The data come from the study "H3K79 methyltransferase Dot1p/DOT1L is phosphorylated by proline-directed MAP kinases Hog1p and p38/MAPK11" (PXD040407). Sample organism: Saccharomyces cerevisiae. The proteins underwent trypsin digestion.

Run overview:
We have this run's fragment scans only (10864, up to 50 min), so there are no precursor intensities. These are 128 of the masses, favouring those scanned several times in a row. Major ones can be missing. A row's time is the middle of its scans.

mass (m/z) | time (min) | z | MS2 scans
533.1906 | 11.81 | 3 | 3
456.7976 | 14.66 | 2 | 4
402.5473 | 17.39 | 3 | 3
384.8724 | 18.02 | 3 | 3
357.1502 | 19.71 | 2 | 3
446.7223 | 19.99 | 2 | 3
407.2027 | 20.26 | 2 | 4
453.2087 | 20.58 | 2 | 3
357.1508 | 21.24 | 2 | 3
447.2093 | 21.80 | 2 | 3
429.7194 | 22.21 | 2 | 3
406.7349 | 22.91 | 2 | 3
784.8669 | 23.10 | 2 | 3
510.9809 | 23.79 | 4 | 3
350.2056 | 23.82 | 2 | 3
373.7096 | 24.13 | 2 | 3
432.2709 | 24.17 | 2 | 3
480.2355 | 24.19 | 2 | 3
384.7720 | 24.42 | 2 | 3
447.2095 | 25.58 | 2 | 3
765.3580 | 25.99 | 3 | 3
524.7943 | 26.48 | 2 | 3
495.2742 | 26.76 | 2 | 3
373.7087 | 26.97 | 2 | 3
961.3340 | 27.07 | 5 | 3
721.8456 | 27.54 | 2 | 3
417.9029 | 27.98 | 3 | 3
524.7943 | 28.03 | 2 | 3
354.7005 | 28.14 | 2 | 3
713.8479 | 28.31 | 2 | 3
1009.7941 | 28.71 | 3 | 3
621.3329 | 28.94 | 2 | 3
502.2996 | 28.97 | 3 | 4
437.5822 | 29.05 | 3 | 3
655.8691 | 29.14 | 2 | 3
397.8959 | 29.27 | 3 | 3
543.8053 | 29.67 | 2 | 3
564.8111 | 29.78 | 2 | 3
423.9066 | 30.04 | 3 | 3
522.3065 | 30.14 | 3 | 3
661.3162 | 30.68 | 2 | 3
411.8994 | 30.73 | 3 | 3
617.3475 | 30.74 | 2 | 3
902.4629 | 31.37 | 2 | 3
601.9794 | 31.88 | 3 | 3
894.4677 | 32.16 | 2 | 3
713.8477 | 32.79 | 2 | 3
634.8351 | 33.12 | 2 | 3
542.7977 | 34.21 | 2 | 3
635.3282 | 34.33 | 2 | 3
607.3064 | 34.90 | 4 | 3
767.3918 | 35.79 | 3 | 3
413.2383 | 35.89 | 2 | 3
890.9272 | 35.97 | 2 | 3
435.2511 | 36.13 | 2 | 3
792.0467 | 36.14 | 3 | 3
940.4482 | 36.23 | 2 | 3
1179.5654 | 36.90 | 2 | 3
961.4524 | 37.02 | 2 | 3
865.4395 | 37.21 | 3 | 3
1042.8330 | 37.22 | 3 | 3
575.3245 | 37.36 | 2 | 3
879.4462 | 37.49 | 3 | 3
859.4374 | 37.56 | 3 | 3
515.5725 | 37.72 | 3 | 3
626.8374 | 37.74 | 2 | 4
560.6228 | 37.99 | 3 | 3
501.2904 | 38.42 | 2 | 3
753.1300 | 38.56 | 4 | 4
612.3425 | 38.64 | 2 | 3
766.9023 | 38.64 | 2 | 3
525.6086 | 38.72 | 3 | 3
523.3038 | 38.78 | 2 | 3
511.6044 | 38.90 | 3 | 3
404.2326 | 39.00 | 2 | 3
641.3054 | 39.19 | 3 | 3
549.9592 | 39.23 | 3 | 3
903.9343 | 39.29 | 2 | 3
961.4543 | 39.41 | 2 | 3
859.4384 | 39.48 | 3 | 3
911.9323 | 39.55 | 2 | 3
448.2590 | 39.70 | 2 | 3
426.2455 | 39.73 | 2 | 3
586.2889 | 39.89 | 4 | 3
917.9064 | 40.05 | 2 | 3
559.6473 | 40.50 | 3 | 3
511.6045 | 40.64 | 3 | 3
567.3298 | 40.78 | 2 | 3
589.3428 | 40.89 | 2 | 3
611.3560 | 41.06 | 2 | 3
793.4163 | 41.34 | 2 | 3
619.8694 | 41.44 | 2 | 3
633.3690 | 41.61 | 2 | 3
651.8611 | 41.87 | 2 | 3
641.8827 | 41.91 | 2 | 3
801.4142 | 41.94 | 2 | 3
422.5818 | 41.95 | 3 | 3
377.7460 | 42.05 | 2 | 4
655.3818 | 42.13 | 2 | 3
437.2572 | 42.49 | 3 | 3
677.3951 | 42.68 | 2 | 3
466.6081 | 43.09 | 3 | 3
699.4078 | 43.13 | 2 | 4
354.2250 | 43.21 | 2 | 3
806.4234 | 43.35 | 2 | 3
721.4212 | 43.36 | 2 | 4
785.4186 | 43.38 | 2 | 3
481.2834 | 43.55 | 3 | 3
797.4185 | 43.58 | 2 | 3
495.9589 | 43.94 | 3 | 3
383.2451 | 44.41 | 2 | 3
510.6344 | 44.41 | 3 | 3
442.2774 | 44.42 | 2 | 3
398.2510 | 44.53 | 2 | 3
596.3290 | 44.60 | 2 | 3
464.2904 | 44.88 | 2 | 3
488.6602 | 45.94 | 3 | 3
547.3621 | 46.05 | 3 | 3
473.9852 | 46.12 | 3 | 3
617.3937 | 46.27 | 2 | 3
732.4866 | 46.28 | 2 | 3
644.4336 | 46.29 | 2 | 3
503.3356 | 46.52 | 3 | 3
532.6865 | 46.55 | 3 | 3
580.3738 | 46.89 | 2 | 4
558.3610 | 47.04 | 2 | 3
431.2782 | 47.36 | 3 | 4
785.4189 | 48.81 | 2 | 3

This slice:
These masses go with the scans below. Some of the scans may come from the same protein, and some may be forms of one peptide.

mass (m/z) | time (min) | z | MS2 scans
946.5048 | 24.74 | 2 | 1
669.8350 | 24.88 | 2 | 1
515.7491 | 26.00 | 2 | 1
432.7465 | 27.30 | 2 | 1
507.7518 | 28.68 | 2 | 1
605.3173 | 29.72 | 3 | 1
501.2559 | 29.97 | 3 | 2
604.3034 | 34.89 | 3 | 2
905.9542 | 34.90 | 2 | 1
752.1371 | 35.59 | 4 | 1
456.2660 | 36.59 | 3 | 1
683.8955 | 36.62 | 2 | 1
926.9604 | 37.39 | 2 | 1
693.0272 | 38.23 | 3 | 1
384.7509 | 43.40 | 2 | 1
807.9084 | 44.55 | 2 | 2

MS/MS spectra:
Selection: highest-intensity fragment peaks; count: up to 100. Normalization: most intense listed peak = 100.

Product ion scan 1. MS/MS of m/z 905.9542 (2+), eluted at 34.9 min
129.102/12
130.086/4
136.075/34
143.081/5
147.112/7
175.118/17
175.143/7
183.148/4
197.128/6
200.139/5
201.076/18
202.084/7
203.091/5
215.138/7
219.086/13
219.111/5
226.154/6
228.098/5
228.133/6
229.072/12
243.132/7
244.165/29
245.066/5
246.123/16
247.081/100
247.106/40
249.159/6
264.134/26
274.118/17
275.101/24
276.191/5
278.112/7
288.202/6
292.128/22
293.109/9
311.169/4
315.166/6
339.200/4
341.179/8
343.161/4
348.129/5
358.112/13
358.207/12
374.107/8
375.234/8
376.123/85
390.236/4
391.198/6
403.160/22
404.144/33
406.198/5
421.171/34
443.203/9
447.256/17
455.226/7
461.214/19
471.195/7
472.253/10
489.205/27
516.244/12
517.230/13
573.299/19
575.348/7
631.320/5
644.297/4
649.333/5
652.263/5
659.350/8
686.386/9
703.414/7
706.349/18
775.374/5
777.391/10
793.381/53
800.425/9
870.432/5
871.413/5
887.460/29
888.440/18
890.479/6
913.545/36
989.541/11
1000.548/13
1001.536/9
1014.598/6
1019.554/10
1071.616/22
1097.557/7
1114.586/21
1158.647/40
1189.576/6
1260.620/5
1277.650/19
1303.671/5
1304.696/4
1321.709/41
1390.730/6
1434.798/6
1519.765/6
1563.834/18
Top hit: QYELYNLSNLTNNPK, 99%
Fragment ions: 147.112 [y1] | 244.165 [y2] | 358.207 [y3] | 472.253 [y4] | 573.299 [y5] | 686.386 [y6] | 800.425 [y7] | 887.460 [y8] | 1000.548 [y9] | 1114.586 [y10] | 1277.650 [y11] | 1390.730 [y12] | 1519.765 [y13] | 292.128 [b2] | 421.171 [b3] | 129.102 [y1-H2O] | 130.086 [y1-NH3] | 226.154 [y2-H2O] | 341.179 [y3-NH3] | 455.226 [y4-NH3] | 870.432 [y8-NH3] | 1097.557 [y10-NH3] | 1260.620 [y11-NH3] | 274.118 [b2-H2O] | 275.101 [b2-NH3] | 403.160 [b3-H2O] | 404.144 [b3-NH3] | 516.244 [b4-H2O] | 517.230 [b4-NH3] | 264.134 [a2] | 315.166 [NLS internal] | 391.198 [LYN internal] | 406.198 [YEL internal] | 136.075 [imm. Y]

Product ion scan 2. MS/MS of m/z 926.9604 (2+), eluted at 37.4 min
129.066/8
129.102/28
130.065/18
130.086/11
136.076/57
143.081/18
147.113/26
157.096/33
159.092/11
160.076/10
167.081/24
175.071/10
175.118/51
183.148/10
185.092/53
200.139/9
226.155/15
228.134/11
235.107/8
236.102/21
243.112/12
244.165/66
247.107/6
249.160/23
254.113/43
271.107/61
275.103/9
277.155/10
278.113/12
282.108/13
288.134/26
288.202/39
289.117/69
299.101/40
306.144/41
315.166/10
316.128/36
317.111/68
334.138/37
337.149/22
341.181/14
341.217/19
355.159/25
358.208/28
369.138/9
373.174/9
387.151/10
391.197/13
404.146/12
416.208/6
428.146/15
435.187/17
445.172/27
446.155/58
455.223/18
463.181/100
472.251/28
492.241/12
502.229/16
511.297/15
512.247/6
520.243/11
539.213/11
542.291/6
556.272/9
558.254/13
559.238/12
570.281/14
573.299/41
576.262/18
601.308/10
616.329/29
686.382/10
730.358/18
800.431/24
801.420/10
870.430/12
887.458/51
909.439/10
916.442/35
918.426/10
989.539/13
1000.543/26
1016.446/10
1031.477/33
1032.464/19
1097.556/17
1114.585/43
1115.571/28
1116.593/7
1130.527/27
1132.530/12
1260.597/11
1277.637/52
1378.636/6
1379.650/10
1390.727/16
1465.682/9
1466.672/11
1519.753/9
Top hit: no peptide assigned

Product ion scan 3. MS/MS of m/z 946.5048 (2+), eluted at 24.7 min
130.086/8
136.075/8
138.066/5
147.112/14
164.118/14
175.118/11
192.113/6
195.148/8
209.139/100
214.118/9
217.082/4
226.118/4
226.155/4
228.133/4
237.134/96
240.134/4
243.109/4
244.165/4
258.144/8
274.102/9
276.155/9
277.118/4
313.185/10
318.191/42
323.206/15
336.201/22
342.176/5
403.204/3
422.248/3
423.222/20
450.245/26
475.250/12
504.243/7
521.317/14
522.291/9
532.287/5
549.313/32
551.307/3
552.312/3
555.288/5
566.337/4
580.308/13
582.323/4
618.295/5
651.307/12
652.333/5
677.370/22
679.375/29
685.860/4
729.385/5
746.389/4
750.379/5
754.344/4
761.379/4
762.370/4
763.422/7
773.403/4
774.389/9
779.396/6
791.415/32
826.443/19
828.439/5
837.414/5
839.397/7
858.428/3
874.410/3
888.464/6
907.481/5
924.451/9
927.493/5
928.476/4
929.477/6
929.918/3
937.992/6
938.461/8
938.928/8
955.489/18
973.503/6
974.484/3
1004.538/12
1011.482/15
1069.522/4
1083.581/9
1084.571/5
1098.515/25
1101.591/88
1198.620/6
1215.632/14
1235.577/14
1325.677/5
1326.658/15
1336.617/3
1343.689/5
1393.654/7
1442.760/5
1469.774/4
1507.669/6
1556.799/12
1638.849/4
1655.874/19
Top hit: HVVNVQNPPKQEVFEK, 99%
Fragment ions: 147.112 [y1] | 276.155 [y2] | 423.222 [y3] | 522.291 [y4] | 779.396 [y6] | 907.481 [y7] | 1004.538 [y8] | 1101.591 [y9] | 1215.632 [y10] | 1343.689 [y11] | 1442.760 [y12] | 1556.799 [y13] | 1655.874 [y14] | 828.439 [y14++] | 237.134 [b2] | 336.201 [b3] | 450.245 [b4] | 549.313 [b5] | 677.370 [b6] | 791.415 [b7] | 888.464 [b8] | 685.860 [b12++] | 1469.774 [b13] | 130.086 [y1-NH3] | 258.144 [y2-H2O] | 761.379 [y6-H2O] | 762.370 [y6-NH3] | 1083.581 [y9-H2O] | 1084.571 [y9-NH3] | 1325.677 [y11-H2O] | 1326.658 [y11-NH3] | 1638.849 [y14-NH3] | 318.191 [b3-H2O] | 532.287 [b5-NH3] | 773.403 [b7-H2O] | 774.389 [b7-NH3] | 209.139 [a2] | 422.248 [a4] | 521.317 [a5] | 763.422 [a7] | 937.992 [precursor-NH3++] | 214.118 [VN internal] | 226.155 [PK internal] | 228.133 [VQ internal] | 243.109 [QN internal] | 277.118 [FE internal] | 313.185 [VVN internal] | 323.206 [PPK internal] | 342.176 [NVQ internal] | 504.243 [QEVF internal] | 580.308 [PPKQE internal] | 582.323 [PKQEV internal] | 679.375 [PPKQEV internal]

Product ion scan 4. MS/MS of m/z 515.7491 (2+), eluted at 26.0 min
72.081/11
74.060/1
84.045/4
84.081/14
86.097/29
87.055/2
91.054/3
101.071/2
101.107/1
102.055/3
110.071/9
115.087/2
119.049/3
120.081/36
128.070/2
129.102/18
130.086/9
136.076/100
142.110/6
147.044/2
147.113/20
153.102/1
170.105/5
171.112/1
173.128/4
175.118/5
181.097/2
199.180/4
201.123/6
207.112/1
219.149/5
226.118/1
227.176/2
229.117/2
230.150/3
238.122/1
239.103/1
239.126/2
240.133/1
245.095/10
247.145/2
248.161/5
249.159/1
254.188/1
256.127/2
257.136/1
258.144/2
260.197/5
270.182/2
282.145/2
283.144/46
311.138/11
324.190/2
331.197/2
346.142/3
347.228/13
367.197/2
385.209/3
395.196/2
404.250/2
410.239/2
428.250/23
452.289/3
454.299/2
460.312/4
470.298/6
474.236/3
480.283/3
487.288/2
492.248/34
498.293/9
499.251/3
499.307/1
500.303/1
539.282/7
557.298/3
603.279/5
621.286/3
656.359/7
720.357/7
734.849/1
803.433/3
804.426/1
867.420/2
Top hit: YFVEPM[Oxidation]TK, 99%
Fragment ions: 147.113 [y1] | 248.161 [y2] | 395.196 [y3] | 492.248 [y4] | 621.286 [y5] | 720.357 [y6] | 867.420 [y7] | 311.138 [b2] | 129.102 [y1-H2O] | 130.086 [y1-NH3] | 230.150 [y2-H2O] | 331.197 [y3-CH4SO] | 428.250 [y4-CH4SO] | 474.236 [y4-H2O] | 603.279 [y5-H2O] | 656.359 [y6-CH4SO] | 803.433 [y7-CH4SO] | 283.144 [a2] | 201.123 [VE-CO internal] | 219.149 [FV-CO internal] | 229.117 [VE internal] | 245.095 [PM[Oxidation] internal] | 247.145 [FV internal] | 346.142 [PM[Oxidation]T internal] | 72.081 [imm. V] | 74.060 [imm. T] | 84.045 [imm. E-H2O] | 84.081 [imm. K-NH3] | 101.107 [imm. K] | 102.055 [imm. E] | 120.081 [imm. F] | 136.076 [imm. Y]

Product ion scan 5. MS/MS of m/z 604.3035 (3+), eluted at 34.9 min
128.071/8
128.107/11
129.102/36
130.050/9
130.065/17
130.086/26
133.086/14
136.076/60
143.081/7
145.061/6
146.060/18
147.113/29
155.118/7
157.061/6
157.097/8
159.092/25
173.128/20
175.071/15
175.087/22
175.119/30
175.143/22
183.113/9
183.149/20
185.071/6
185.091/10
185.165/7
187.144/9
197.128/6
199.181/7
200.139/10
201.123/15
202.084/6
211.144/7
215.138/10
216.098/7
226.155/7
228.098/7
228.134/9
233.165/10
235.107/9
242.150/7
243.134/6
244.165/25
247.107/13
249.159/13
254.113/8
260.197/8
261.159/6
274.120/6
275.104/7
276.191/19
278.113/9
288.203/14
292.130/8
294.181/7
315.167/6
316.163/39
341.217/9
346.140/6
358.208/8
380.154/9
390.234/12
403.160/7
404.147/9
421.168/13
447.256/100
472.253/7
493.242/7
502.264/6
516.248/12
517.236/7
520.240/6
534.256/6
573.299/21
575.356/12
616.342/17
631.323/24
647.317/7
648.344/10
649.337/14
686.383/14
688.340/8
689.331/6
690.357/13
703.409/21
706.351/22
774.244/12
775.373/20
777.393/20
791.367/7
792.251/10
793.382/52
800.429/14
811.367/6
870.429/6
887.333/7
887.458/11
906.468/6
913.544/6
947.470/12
Same neutral mass as scan 1, in a different charge state and at about the same time. Shared peaks include that scan's y1, y2, y3, y4, y5, y6, y7 and y8.
Top hit: QYELYNLSNLTNNPK, 99%
Fragment ions: 147.113 [y1] | 244.165 [y2] | 358.208 [y3] | 472.253 [y4] | 573.299 [y5] | 686.383 [y6] | 800.429 [y7] | 887.458 [y8] | 292.130 [b2] | 421.168 [b3] | 534.256 [b4] | 811.367 [b6] | 129.102 [y1-H2O] | 130.086 [y1-NH3] | 226.155 [y2-H2O] | 870.429 [y8-NH3] | 274.120 [b2-H2O] | 275.104 [b2-NH3] | 403.160 [b3-H2O] | 404.147 [b3-NH3] | 516.248 [b4-H2O] | 315.167 [NLS internal] | 520.240 [ELYN internal] | 136.076 [imm. Y]

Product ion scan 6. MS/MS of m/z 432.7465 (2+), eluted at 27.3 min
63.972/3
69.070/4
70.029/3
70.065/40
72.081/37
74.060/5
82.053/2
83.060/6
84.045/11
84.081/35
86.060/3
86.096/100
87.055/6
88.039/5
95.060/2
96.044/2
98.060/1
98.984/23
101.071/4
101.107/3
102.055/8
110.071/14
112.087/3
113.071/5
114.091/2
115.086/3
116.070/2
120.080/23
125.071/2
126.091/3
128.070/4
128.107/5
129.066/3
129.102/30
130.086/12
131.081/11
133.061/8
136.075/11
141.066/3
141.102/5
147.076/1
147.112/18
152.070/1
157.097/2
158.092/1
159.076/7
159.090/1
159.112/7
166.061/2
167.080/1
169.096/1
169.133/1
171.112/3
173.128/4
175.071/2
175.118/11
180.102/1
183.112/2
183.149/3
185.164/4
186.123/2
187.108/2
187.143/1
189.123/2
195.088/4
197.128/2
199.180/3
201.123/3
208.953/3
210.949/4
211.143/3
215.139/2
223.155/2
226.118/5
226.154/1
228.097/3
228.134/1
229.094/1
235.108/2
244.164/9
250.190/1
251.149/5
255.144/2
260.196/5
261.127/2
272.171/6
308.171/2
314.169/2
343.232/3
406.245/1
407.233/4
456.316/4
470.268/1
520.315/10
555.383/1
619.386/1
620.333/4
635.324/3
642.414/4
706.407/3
Top hit: ASSVIM[Oxidation]LK, 99%
Fragment ions: 147.112 [y1] | 260.196 [y2] | 407.233 [y3] | 520.315 [y4] | 619.386 [y5] | 159.076 [b2] | 129.102 [y1-H2O] | 130.086 [y1-NH3] | 343.232 [y3-CH4SO] | 456.316 [y4-CH4SO] | 555.383 [y5-CH4SO] | 642.414 [y6-CH4SO] | 141.066 [b2-H2O] | 228.097 [b3-H2O] | 131.081 [a2] | 72.081 [imm. V] | 84.081 [imm. K-NH3] | 86.096 [imm. L/I] | 101.107 [imm. K]

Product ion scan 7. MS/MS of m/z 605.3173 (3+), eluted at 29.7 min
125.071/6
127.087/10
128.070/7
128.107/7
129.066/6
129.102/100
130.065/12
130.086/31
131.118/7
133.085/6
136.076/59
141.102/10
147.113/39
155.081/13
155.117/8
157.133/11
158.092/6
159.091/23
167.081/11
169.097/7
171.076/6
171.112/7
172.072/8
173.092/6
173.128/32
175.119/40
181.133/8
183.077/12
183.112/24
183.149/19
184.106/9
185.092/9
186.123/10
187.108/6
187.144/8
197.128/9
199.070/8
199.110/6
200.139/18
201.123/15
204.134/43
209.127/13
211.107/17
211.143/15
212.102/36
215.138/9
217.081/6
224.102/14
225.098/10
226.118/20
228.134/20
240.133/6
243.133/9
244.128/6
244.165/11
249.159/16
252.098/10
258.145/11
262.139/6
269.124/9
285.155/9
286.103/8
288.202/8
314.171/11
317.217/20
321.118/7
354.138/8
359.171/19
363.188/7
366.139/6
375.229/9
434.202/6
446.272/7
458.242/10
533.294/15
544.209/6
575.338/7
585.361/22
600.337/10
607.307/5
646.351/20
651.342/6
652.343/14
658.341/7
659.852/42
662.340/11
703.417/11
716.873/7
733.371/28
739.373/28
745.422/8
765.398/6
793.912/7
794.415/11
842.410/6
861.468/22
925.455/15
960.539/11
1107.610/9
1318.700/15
Top hit: INGPNPNFVKAESEIGK, 99%
Fragment ions: 147.113 [y1] | 204.134 [y2] | 317.217 [y3] | 533.294 [y5] | 662.340 [y6] | 733.371 [y7] | 861.468 [y8] | 960.539 [y9] | 1107.610 [y10] | 1318.700 [y12] | 659.852 [y12++] | 716.873 [y13++] | 765.398 [y14++] | 793.912 [y15++] | 228.134 [b2] | 285.155 [b3] | 129.102 [y1-H2O] | 130.086 [y1-NH3] | 186.123 [y2-H2O] | 187.108 [y2-NH3] | 258.145 [y5-H2O++] | 651.342 [y12-NH3++] | 211.107 [b2-NH3] | 200.139 [a2] | 269.124 [NGP internal] | 359.171 [PNF internal] | 446.272 [FVKA internal] | 458.242 [PNFV internal] | 794.415 [y15++ 13C]

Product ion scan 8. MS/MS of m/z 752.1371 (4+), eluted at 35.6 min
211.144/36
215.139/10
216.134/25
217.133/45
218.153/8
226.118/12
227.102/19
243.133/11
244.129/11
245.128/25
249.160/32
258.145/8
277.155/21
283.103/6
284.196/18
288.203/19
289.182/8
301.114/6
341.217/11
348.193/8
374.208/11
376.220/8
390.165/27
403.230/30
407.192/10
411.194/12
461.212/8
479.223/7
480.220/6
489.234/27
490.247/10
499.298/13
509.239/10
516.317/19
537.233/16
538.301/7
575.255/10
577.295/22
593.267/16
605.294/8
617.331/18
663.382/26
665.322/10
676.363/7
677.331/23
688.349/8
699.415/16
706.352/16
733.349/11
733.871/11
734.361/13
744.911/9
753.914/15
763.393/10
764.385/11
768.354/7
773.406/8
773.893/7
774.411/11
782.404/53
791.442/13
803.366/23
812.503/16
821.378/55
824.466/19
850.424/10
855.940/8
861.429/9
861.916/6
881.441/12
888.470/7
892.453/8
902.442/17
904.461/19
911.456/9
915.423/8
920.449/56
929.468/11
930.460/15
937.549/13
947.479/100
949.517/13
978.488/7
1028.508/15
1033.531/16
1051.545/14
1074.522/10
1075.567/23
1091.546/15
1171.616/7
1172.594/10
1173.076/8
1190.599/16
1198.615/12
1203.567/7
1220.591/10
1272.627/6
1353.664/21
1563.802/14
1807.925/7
Top hit: AVLYSKPEYFPFPIYDKPSSVSNTQK, 99%
Fragment ions: 376.220 [y3] | 577.295 [y5] | 676.363 [y6] | 763.393 [y7] | 850.424 [y8] | 947.479 [y9] | 1075.567 [y10] | 1190.599 [y11] | 1353.664 [y12] | 677.331 [y12++] | 733.871 [y13++] | 1563.802 [y14] | 782.404 [y14++] | 855.940 [y15++] | 1807.925 [y16] | 904.461 [y16++] | 284.196 [b3] | 1051.545 [b9] | 1198.615 [b10] | 258.145 [y2-NH3] | 929.468 [y9-H2O] | 930.460 [y9-NH3] | 773.406 [y14-H2O++] | 773.893 [y14-NH3++] | 1033.531 [b9-H2O] | 374.208 [PIY internal] | 390.165 [PEY internal] | 407.192 [YDK internal] | 489.234 [PIYD internal] | 537.233 [PEYF internal] | 617.331 [PIYDK internal]

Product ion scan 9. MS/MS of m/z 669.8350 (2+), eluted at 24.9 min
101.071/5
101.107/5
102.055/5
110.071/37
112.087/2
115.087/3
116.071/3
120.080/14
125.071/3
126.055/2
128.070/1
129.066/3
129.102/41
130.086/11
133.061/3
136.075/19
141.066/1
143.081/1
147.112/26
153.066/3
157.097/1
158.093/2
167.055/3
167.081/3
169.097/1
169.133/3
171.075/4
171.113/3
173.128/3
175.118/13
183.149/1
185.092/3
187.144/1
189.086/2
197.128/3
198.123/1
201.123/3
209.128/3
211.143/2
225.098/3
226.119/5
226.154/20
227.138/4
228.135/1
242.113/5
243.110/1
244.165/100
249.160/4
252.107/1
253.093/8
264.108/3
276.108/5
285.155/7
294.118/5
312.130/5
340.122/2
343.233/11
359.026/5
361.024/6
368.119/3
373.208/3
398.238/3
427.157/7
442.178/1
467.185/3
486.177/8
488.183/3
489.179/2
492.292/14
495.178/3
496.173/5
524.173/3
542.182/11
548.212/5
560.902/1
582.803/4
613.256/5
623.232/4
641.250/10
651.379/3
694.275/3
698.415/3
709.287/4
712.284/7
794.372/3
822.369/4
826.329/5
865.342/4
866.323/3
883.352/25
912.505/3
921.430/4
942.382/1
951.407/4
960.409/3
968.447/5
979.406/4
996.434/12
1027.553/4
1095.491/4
Top hit: SSHDDVANGIVPK, 99%
Fragment ions: 147.112 [y1] | 244.165 [y2] | 343.233 [y3] | 698.415 [y7] | 912.505 [y9] | 582.803 [y11++] | 312.130 [b3] | 427.157 [b4] | 542.182 [b5] | 641.250 [b6] | 712.284 [b7] | 826.329 [b8] | 883.352 [b9] | 442.178 [b9++] | 996.434 [b10] | 129.102 [y1-H2O] | 130.086 [y1-NH3] | 226.154 [y2-H2O] | 227.138 [y2-NH3] | 294.118 [b3-H2O] | 524.173 [b5-H2O] | 694.275 [b7-H2O] | 865.342 [b9-H2O] | 866.323 [b9-NH3] | 979.406 [b10-NH3] | 613.256 [a6] | 169.133 [VP-CO internal] | 171.113 [VA internal] | 197.128 [VP internal] | 225.098 [SH internal] | 243.110 [ANG internal] | 253.093 [HD internal] | 285.155 [VAN internal] | 340.122 [SHD internal] | 368.119 [HDD internal] | 467.185 [HDDV internal] | 101.107 [imm. K] | 110.071 [imm. H]

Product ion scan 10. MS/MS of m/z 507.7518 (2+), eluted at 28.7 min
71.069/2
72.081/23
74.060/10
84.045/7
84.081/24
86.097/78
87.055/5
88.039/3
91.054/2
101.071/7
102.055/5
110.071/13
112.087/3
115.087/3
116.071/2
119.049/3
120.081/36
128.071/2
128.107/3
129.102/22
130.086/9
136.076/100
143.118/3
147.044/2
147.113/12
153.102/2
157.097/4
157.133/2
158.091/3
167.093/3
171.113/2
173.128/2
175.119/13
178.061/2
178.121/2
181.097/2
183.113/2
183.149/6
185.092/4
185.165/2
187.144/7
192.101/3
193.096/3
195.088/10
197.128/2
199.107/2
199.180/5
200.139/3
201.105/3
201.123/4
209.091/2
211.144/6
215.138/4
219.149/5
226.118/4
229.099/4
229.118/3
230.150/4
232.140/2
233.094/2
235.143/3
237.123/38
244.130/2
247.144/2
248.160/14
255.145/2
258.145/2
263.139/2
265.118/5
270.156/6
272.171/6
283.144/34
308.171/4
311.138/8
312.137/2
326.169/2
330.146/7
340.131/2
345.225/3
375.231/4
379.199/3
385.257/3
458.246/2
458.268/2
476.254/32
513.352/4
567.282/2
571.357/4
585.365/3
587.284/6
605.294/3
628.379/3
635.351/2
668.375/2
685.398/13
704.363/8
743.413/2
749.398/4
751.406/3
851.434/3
Against scan 4, this peptide measures about 15.99 Da lighter. Recurring here: scan 4's b2, y1 and y2. Moved by the same mass: that scan's y3 to 379.199, y4 to 476.254, y5 to 605.294, y6 to 704.363, y7 to 851.434.
Top hit: YFVEPMTK, 99%
Fragment ions: 147.113 [y1] | 248.160 [y2] | 379.199 [y3] | 476.254 [y4] | 605.294 [y5] | 704.363 [y6] | 851.434 [y7] | 311.138 [b2] | 129.102 [y1-H2O] | 130.086 [y1-NH3] | 230.150 [y2-H2O] | 458.246 [y4-H2O] | 587.284 [y5-H2O] | 283.144 [a2] | 312.137 [PMT-H2O internal] | 326.169 [VEP internal] | 330.146 [PMT internal] | 72.081 [imm. V] | 74.060 [imm. T] | 84.045 [imm. E-H2O] | 84.081 [imm. K-NH3] | 102.055 [imm. E] | 120.081 [imm. F] | 136.076 [imm. Y]

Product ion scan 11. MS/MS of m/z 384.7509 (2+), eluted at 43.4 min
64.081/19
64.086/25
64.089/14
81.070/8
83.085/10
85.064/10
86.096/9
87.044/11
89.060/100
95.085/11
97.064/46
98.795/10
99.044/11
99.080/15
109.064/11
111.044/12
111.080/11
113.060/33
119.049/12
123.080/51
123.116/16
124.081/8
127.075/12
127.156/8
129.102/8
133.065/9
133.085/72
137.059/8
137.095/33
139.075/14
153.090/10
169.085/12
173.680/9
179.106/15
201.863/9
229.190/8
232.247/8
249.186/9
Top hit: none found

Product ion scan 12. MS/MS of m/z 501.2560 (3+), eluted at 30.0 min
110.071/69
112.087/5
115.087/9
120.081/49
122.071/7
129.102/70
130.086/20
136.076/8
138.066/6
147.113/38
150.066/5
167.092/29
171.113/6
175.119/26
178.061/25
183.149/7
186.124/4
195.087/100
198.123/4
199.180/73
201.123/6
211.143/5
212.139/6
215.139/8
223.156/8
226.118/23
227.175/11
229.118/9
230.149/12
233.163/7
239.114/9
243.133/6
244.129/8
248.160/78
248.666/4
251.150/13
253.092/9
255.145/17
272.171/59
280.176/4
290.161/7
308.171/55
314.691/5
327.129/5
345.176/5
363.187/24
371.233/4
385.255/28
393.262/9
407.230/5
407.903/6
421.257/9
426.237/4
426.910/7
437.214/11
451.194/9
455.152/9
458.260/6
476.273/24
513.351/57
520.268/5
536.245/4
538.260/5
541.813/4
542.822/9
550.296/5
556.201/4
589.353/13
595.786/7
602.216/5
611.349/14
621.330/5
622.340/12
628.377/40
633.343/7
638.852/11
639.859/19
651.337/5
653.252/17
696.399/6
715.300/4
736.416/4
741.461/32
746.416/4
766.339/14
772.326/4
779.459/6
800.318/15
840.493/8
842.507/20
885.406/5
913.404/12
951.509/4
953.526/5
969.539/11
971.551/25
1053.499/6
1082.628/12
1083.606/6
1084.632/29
Top hit: LPTHDSDFIIDTK, 99%
Fragment ions: 147.113 [y1] | 248.160 [y2] | 363.187 [y3] | 476.273 [y4] | 589.353 [y5] | 736.416 [y6] | 1053.499 [y9] | 595.786 [y10++] | 211.143 [b2] | 766.339 [b7] | 913.404 [b8] | 129.102 [y1-H2O] | 130.086 [y1-NH3] | 230.149 [y2-H2O] | 345.176 [y3-H2O] | 458.260 [y4-H2O] | 183.149 [a2] | 885.406 [a8] | 451.194 [PTHD internal] | 455.152 [HDSD internal] | 653.252 [PTHDSD internal] | 110.071 [imm. H] | 120.081 [imm. F]

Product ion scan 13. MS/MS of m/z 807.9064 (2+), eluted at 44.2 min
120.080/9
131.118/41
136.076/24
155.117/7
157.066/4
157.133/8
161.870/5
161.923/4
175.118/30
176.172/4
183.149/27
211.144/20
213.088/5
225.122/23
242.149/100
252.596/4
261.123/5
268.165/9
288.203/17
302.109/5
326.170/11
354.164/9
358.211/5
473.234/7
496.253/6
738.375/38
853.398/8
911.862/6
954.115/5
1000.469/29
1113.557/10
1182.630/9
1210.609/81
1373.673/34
Top hit: no reliable match

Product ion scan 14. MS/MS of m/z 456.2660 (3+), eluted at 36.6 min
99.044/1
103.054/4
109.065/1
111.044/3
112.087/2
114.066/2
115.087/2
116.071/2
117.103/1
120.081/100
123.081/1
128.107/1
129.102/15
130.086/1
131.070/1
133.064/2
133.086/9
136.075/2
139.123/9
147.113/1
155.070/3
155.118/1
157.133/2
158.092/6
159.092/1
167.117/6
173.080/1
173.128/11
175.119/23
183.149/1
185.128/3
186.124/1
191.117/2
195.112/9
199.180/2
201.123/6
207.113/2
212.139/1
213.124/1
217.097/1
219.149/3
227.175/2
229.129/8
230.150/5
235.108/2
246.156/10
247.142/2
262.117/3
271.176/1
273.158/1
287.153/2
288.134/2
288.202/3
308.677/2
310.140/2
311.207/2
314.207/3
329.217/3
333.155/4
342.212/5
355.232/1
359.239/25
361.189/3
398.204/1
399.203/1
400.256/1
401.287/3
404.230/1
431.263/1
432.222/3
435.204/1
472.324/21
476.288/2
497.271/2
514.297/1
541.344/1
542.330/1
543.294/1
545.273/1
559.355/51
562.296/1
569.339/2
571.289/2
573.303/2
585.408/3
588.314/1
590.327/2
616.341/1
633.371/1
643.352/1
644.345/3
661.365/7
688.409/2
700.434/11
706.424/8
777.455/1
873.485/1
Top hit: TKVFNAFSILAR, 99%
Fragment ions: 175.119 [y1] | 246.156 [y2] | 359.239 [y3] | 472.324 [y4] | 559.355 [y5] | 706.424 [y6] | 777.455 [y7] | 633.371 [y11++] | 230.150 [b2] | 329.217 [b3] | 476.288 [b4] | 590.327 [b5] | 661.365 [b6] | 158.092 [y1-NH3] | 229.129 [y2-NH3] | 342.212 [y3-NH3] | 541.344 [y5-H2O] | 542.330 [y5-NH3] | 271.176 [y5-H2O++] | 688.409 [y6-H2O] | 873.485 [y8-H2O] | 212.139 [b2-H2O] | 213.124 [b2-NH3] | 311.207 [b3-H2O] | 573.303 [b5-NH3] | 287.153 [b5-NH3++] | 643.352 [b6-H2O] | 644.345 [b6-NH3] | 157.133 [LA-CO internal] | 173.128 [SI-CO internal] | 185.128 [LA internal] | 199.180 [IL-CO internal] | 201.123 [SI internal] | 207.113 [FS-CO internal] | 217.097 [FS-H2O internal] | 219.149 [VF-CO internal] | 227.175 [IL internal] | 235.108 [FS internal] | 247.142 [VF internal] | 262.117 [FN internal] | 314.207 [SIL internal] | 333.155 [FNA internal] | 361.189 [VFN internal] | 432.222 [VFNA internal] | 112.087 [imm. R-NH3] | 120.081 [imm. F]

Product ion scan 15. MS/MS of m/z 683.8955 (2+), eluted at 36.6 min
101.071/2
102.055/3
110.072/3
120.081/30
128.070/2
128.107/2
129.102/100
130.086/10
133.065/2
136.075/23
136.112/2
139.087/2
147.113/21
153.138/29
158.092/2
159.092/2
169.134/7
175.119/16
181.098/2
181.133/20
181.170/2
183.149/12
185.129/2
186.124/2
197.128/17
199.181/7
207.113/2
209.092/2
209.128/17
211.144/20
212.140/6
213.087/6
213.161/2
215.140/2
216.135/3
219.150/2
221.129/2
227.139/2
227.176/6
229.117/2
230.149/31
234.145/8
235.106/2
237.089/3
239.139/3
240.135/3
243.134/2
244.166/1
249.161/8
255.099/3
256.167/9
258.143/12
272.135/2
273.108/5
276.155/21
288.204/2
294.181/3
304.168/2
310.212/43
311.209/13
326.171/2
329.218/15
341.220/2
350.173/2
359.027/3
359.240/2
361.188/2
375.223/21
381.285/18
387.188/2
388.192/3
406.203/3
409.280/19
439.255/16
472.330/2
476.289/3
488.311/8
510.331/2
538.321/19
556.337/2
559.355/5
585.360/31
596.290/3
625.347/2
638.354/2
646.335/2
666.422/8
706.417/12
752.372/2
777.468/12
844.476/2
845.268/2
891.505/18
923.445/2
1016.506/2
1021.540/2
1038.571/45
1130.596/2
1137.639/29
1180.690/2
The same neutral mass as scan 14, at another charge and at about the same time. Recurring here: that scan's b2, b3, b4, y1, y3, y5, y6 and y7.
Top hit: TKVFNAFSILAR, 99%
Fragment ions: 175.119 [y1] | 359.240 [y3] | 559.355 [y5] | 706.417 [y6] | 777.468 [y7] | 891.505 [y8] | 1038.571 [y9] | 1137.639 [y10] | 230.149 [b2] | 329.218 [b3] | 476.289 [b4] | 158.092 [y1-NH3] | 1021.540 [y9-NH3] | 212.140 [b2-H2O] | 311.209 [b3-H2O] | 361.188 [VFN internal] | 120.081 [imm. F]

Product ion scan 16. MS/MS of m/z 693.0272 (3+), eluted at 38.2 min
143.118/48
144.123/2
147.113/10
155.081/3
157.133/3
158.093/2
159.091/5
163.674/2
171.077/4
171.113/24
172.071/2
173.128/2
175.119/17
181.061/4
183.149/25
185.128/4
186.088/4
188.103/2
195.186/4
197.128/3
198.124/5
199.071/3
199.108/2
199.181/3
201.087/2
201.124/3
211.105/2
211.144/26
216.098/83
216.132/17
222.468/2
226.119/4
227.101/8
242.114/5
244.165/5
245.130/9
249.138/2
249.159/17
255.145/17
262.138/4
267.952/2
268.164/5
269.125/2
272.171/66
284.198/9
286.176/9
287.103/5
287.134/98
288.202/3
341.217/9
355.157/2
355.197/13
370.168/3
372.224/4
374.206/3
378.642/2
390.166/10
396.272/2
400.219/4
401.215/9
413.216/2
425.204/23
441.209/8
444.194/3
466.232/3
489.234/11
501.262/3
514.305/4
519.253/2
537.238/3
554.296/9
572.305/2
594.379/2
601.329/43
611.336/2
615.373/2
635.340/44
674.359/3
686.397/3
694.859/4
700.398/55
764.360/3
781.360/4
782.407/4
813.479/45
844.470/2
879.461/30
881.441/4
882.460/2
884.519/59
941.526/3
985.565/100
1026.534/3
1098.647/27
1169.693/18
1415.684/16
Compared with scan 8, this peptide measures about 928.46 Da lighter. Shared peaks include that scan's b3. Moved by the same mass: that scan's y10 to 147.113 (y1 here), y11 to 262.138 (y2 here), y12 to 425.204 (y3 here), y14 to 635.340 (y5 here), y16 to 879.461 (y7 here).
Top hit: AVLYSKPEYFPFPIYDK, 99%
Fragment ions: 147.113 [y1] | 262.138 [y2] | 425.204 [y3] | 635.340 [y5] | 782.407 [y6] | 879.461 [y7] | 1026.534 [y8] | 1415.684 [y11] | 171.113 [b2] | 284.198 [b3] | 143.118 [a2] | 144.123 [a2 13C]

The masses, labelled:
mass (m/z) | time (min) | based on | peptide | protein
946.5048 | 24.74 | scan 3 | HVVNVQNPPKQEVFEK | IST2
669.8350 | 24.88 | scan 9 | SSHDDVANGIVPK | IST2
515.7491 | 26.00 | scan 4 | YFVEPM[Oxidation]TK | IST2
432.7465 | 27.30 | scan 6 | ASSVIM[Oxidation]LK | IST2
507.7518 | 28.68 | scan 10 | YFVEPMTK | IST2
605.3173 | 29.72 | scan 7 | INGPNPNFVKAESEIGK | IST2
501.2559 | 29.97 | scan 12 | LPTHDSDFIIDTK | IST2
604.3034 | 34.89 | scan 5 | QYELYNLSNLTNNPK | IST2
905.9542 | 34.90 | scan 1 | QYELYNLSNLTNNPK | IST2
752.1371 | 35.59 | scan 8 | AVLYSKPEYFPFPIYDKPSSVSNTQK | IST2
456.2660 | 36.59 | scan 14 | TKVFNAFSILAR | IST2
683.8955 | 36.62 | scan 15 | TKVFNAFSILAR | IST2
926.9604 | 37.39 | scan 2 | unknown | -
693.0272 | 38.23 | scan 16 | AVLYSKPEYFPFPIYDK | IST2
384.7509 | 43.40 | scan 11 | unknown | -
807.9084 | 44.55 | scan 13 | unknown | -

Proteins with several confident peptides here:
- Scans 1, 3, 4, 5, 6, 7, 8, 9, 10, 12, 14, 15 and 16: 10 peptides of Increased sodium tolerance protein 2 (IST2, P38250). These scans cover residues 105-119, 207-214, 277-284, 334-358, 393-409, 480-505 and 590-618 of its 946 residues.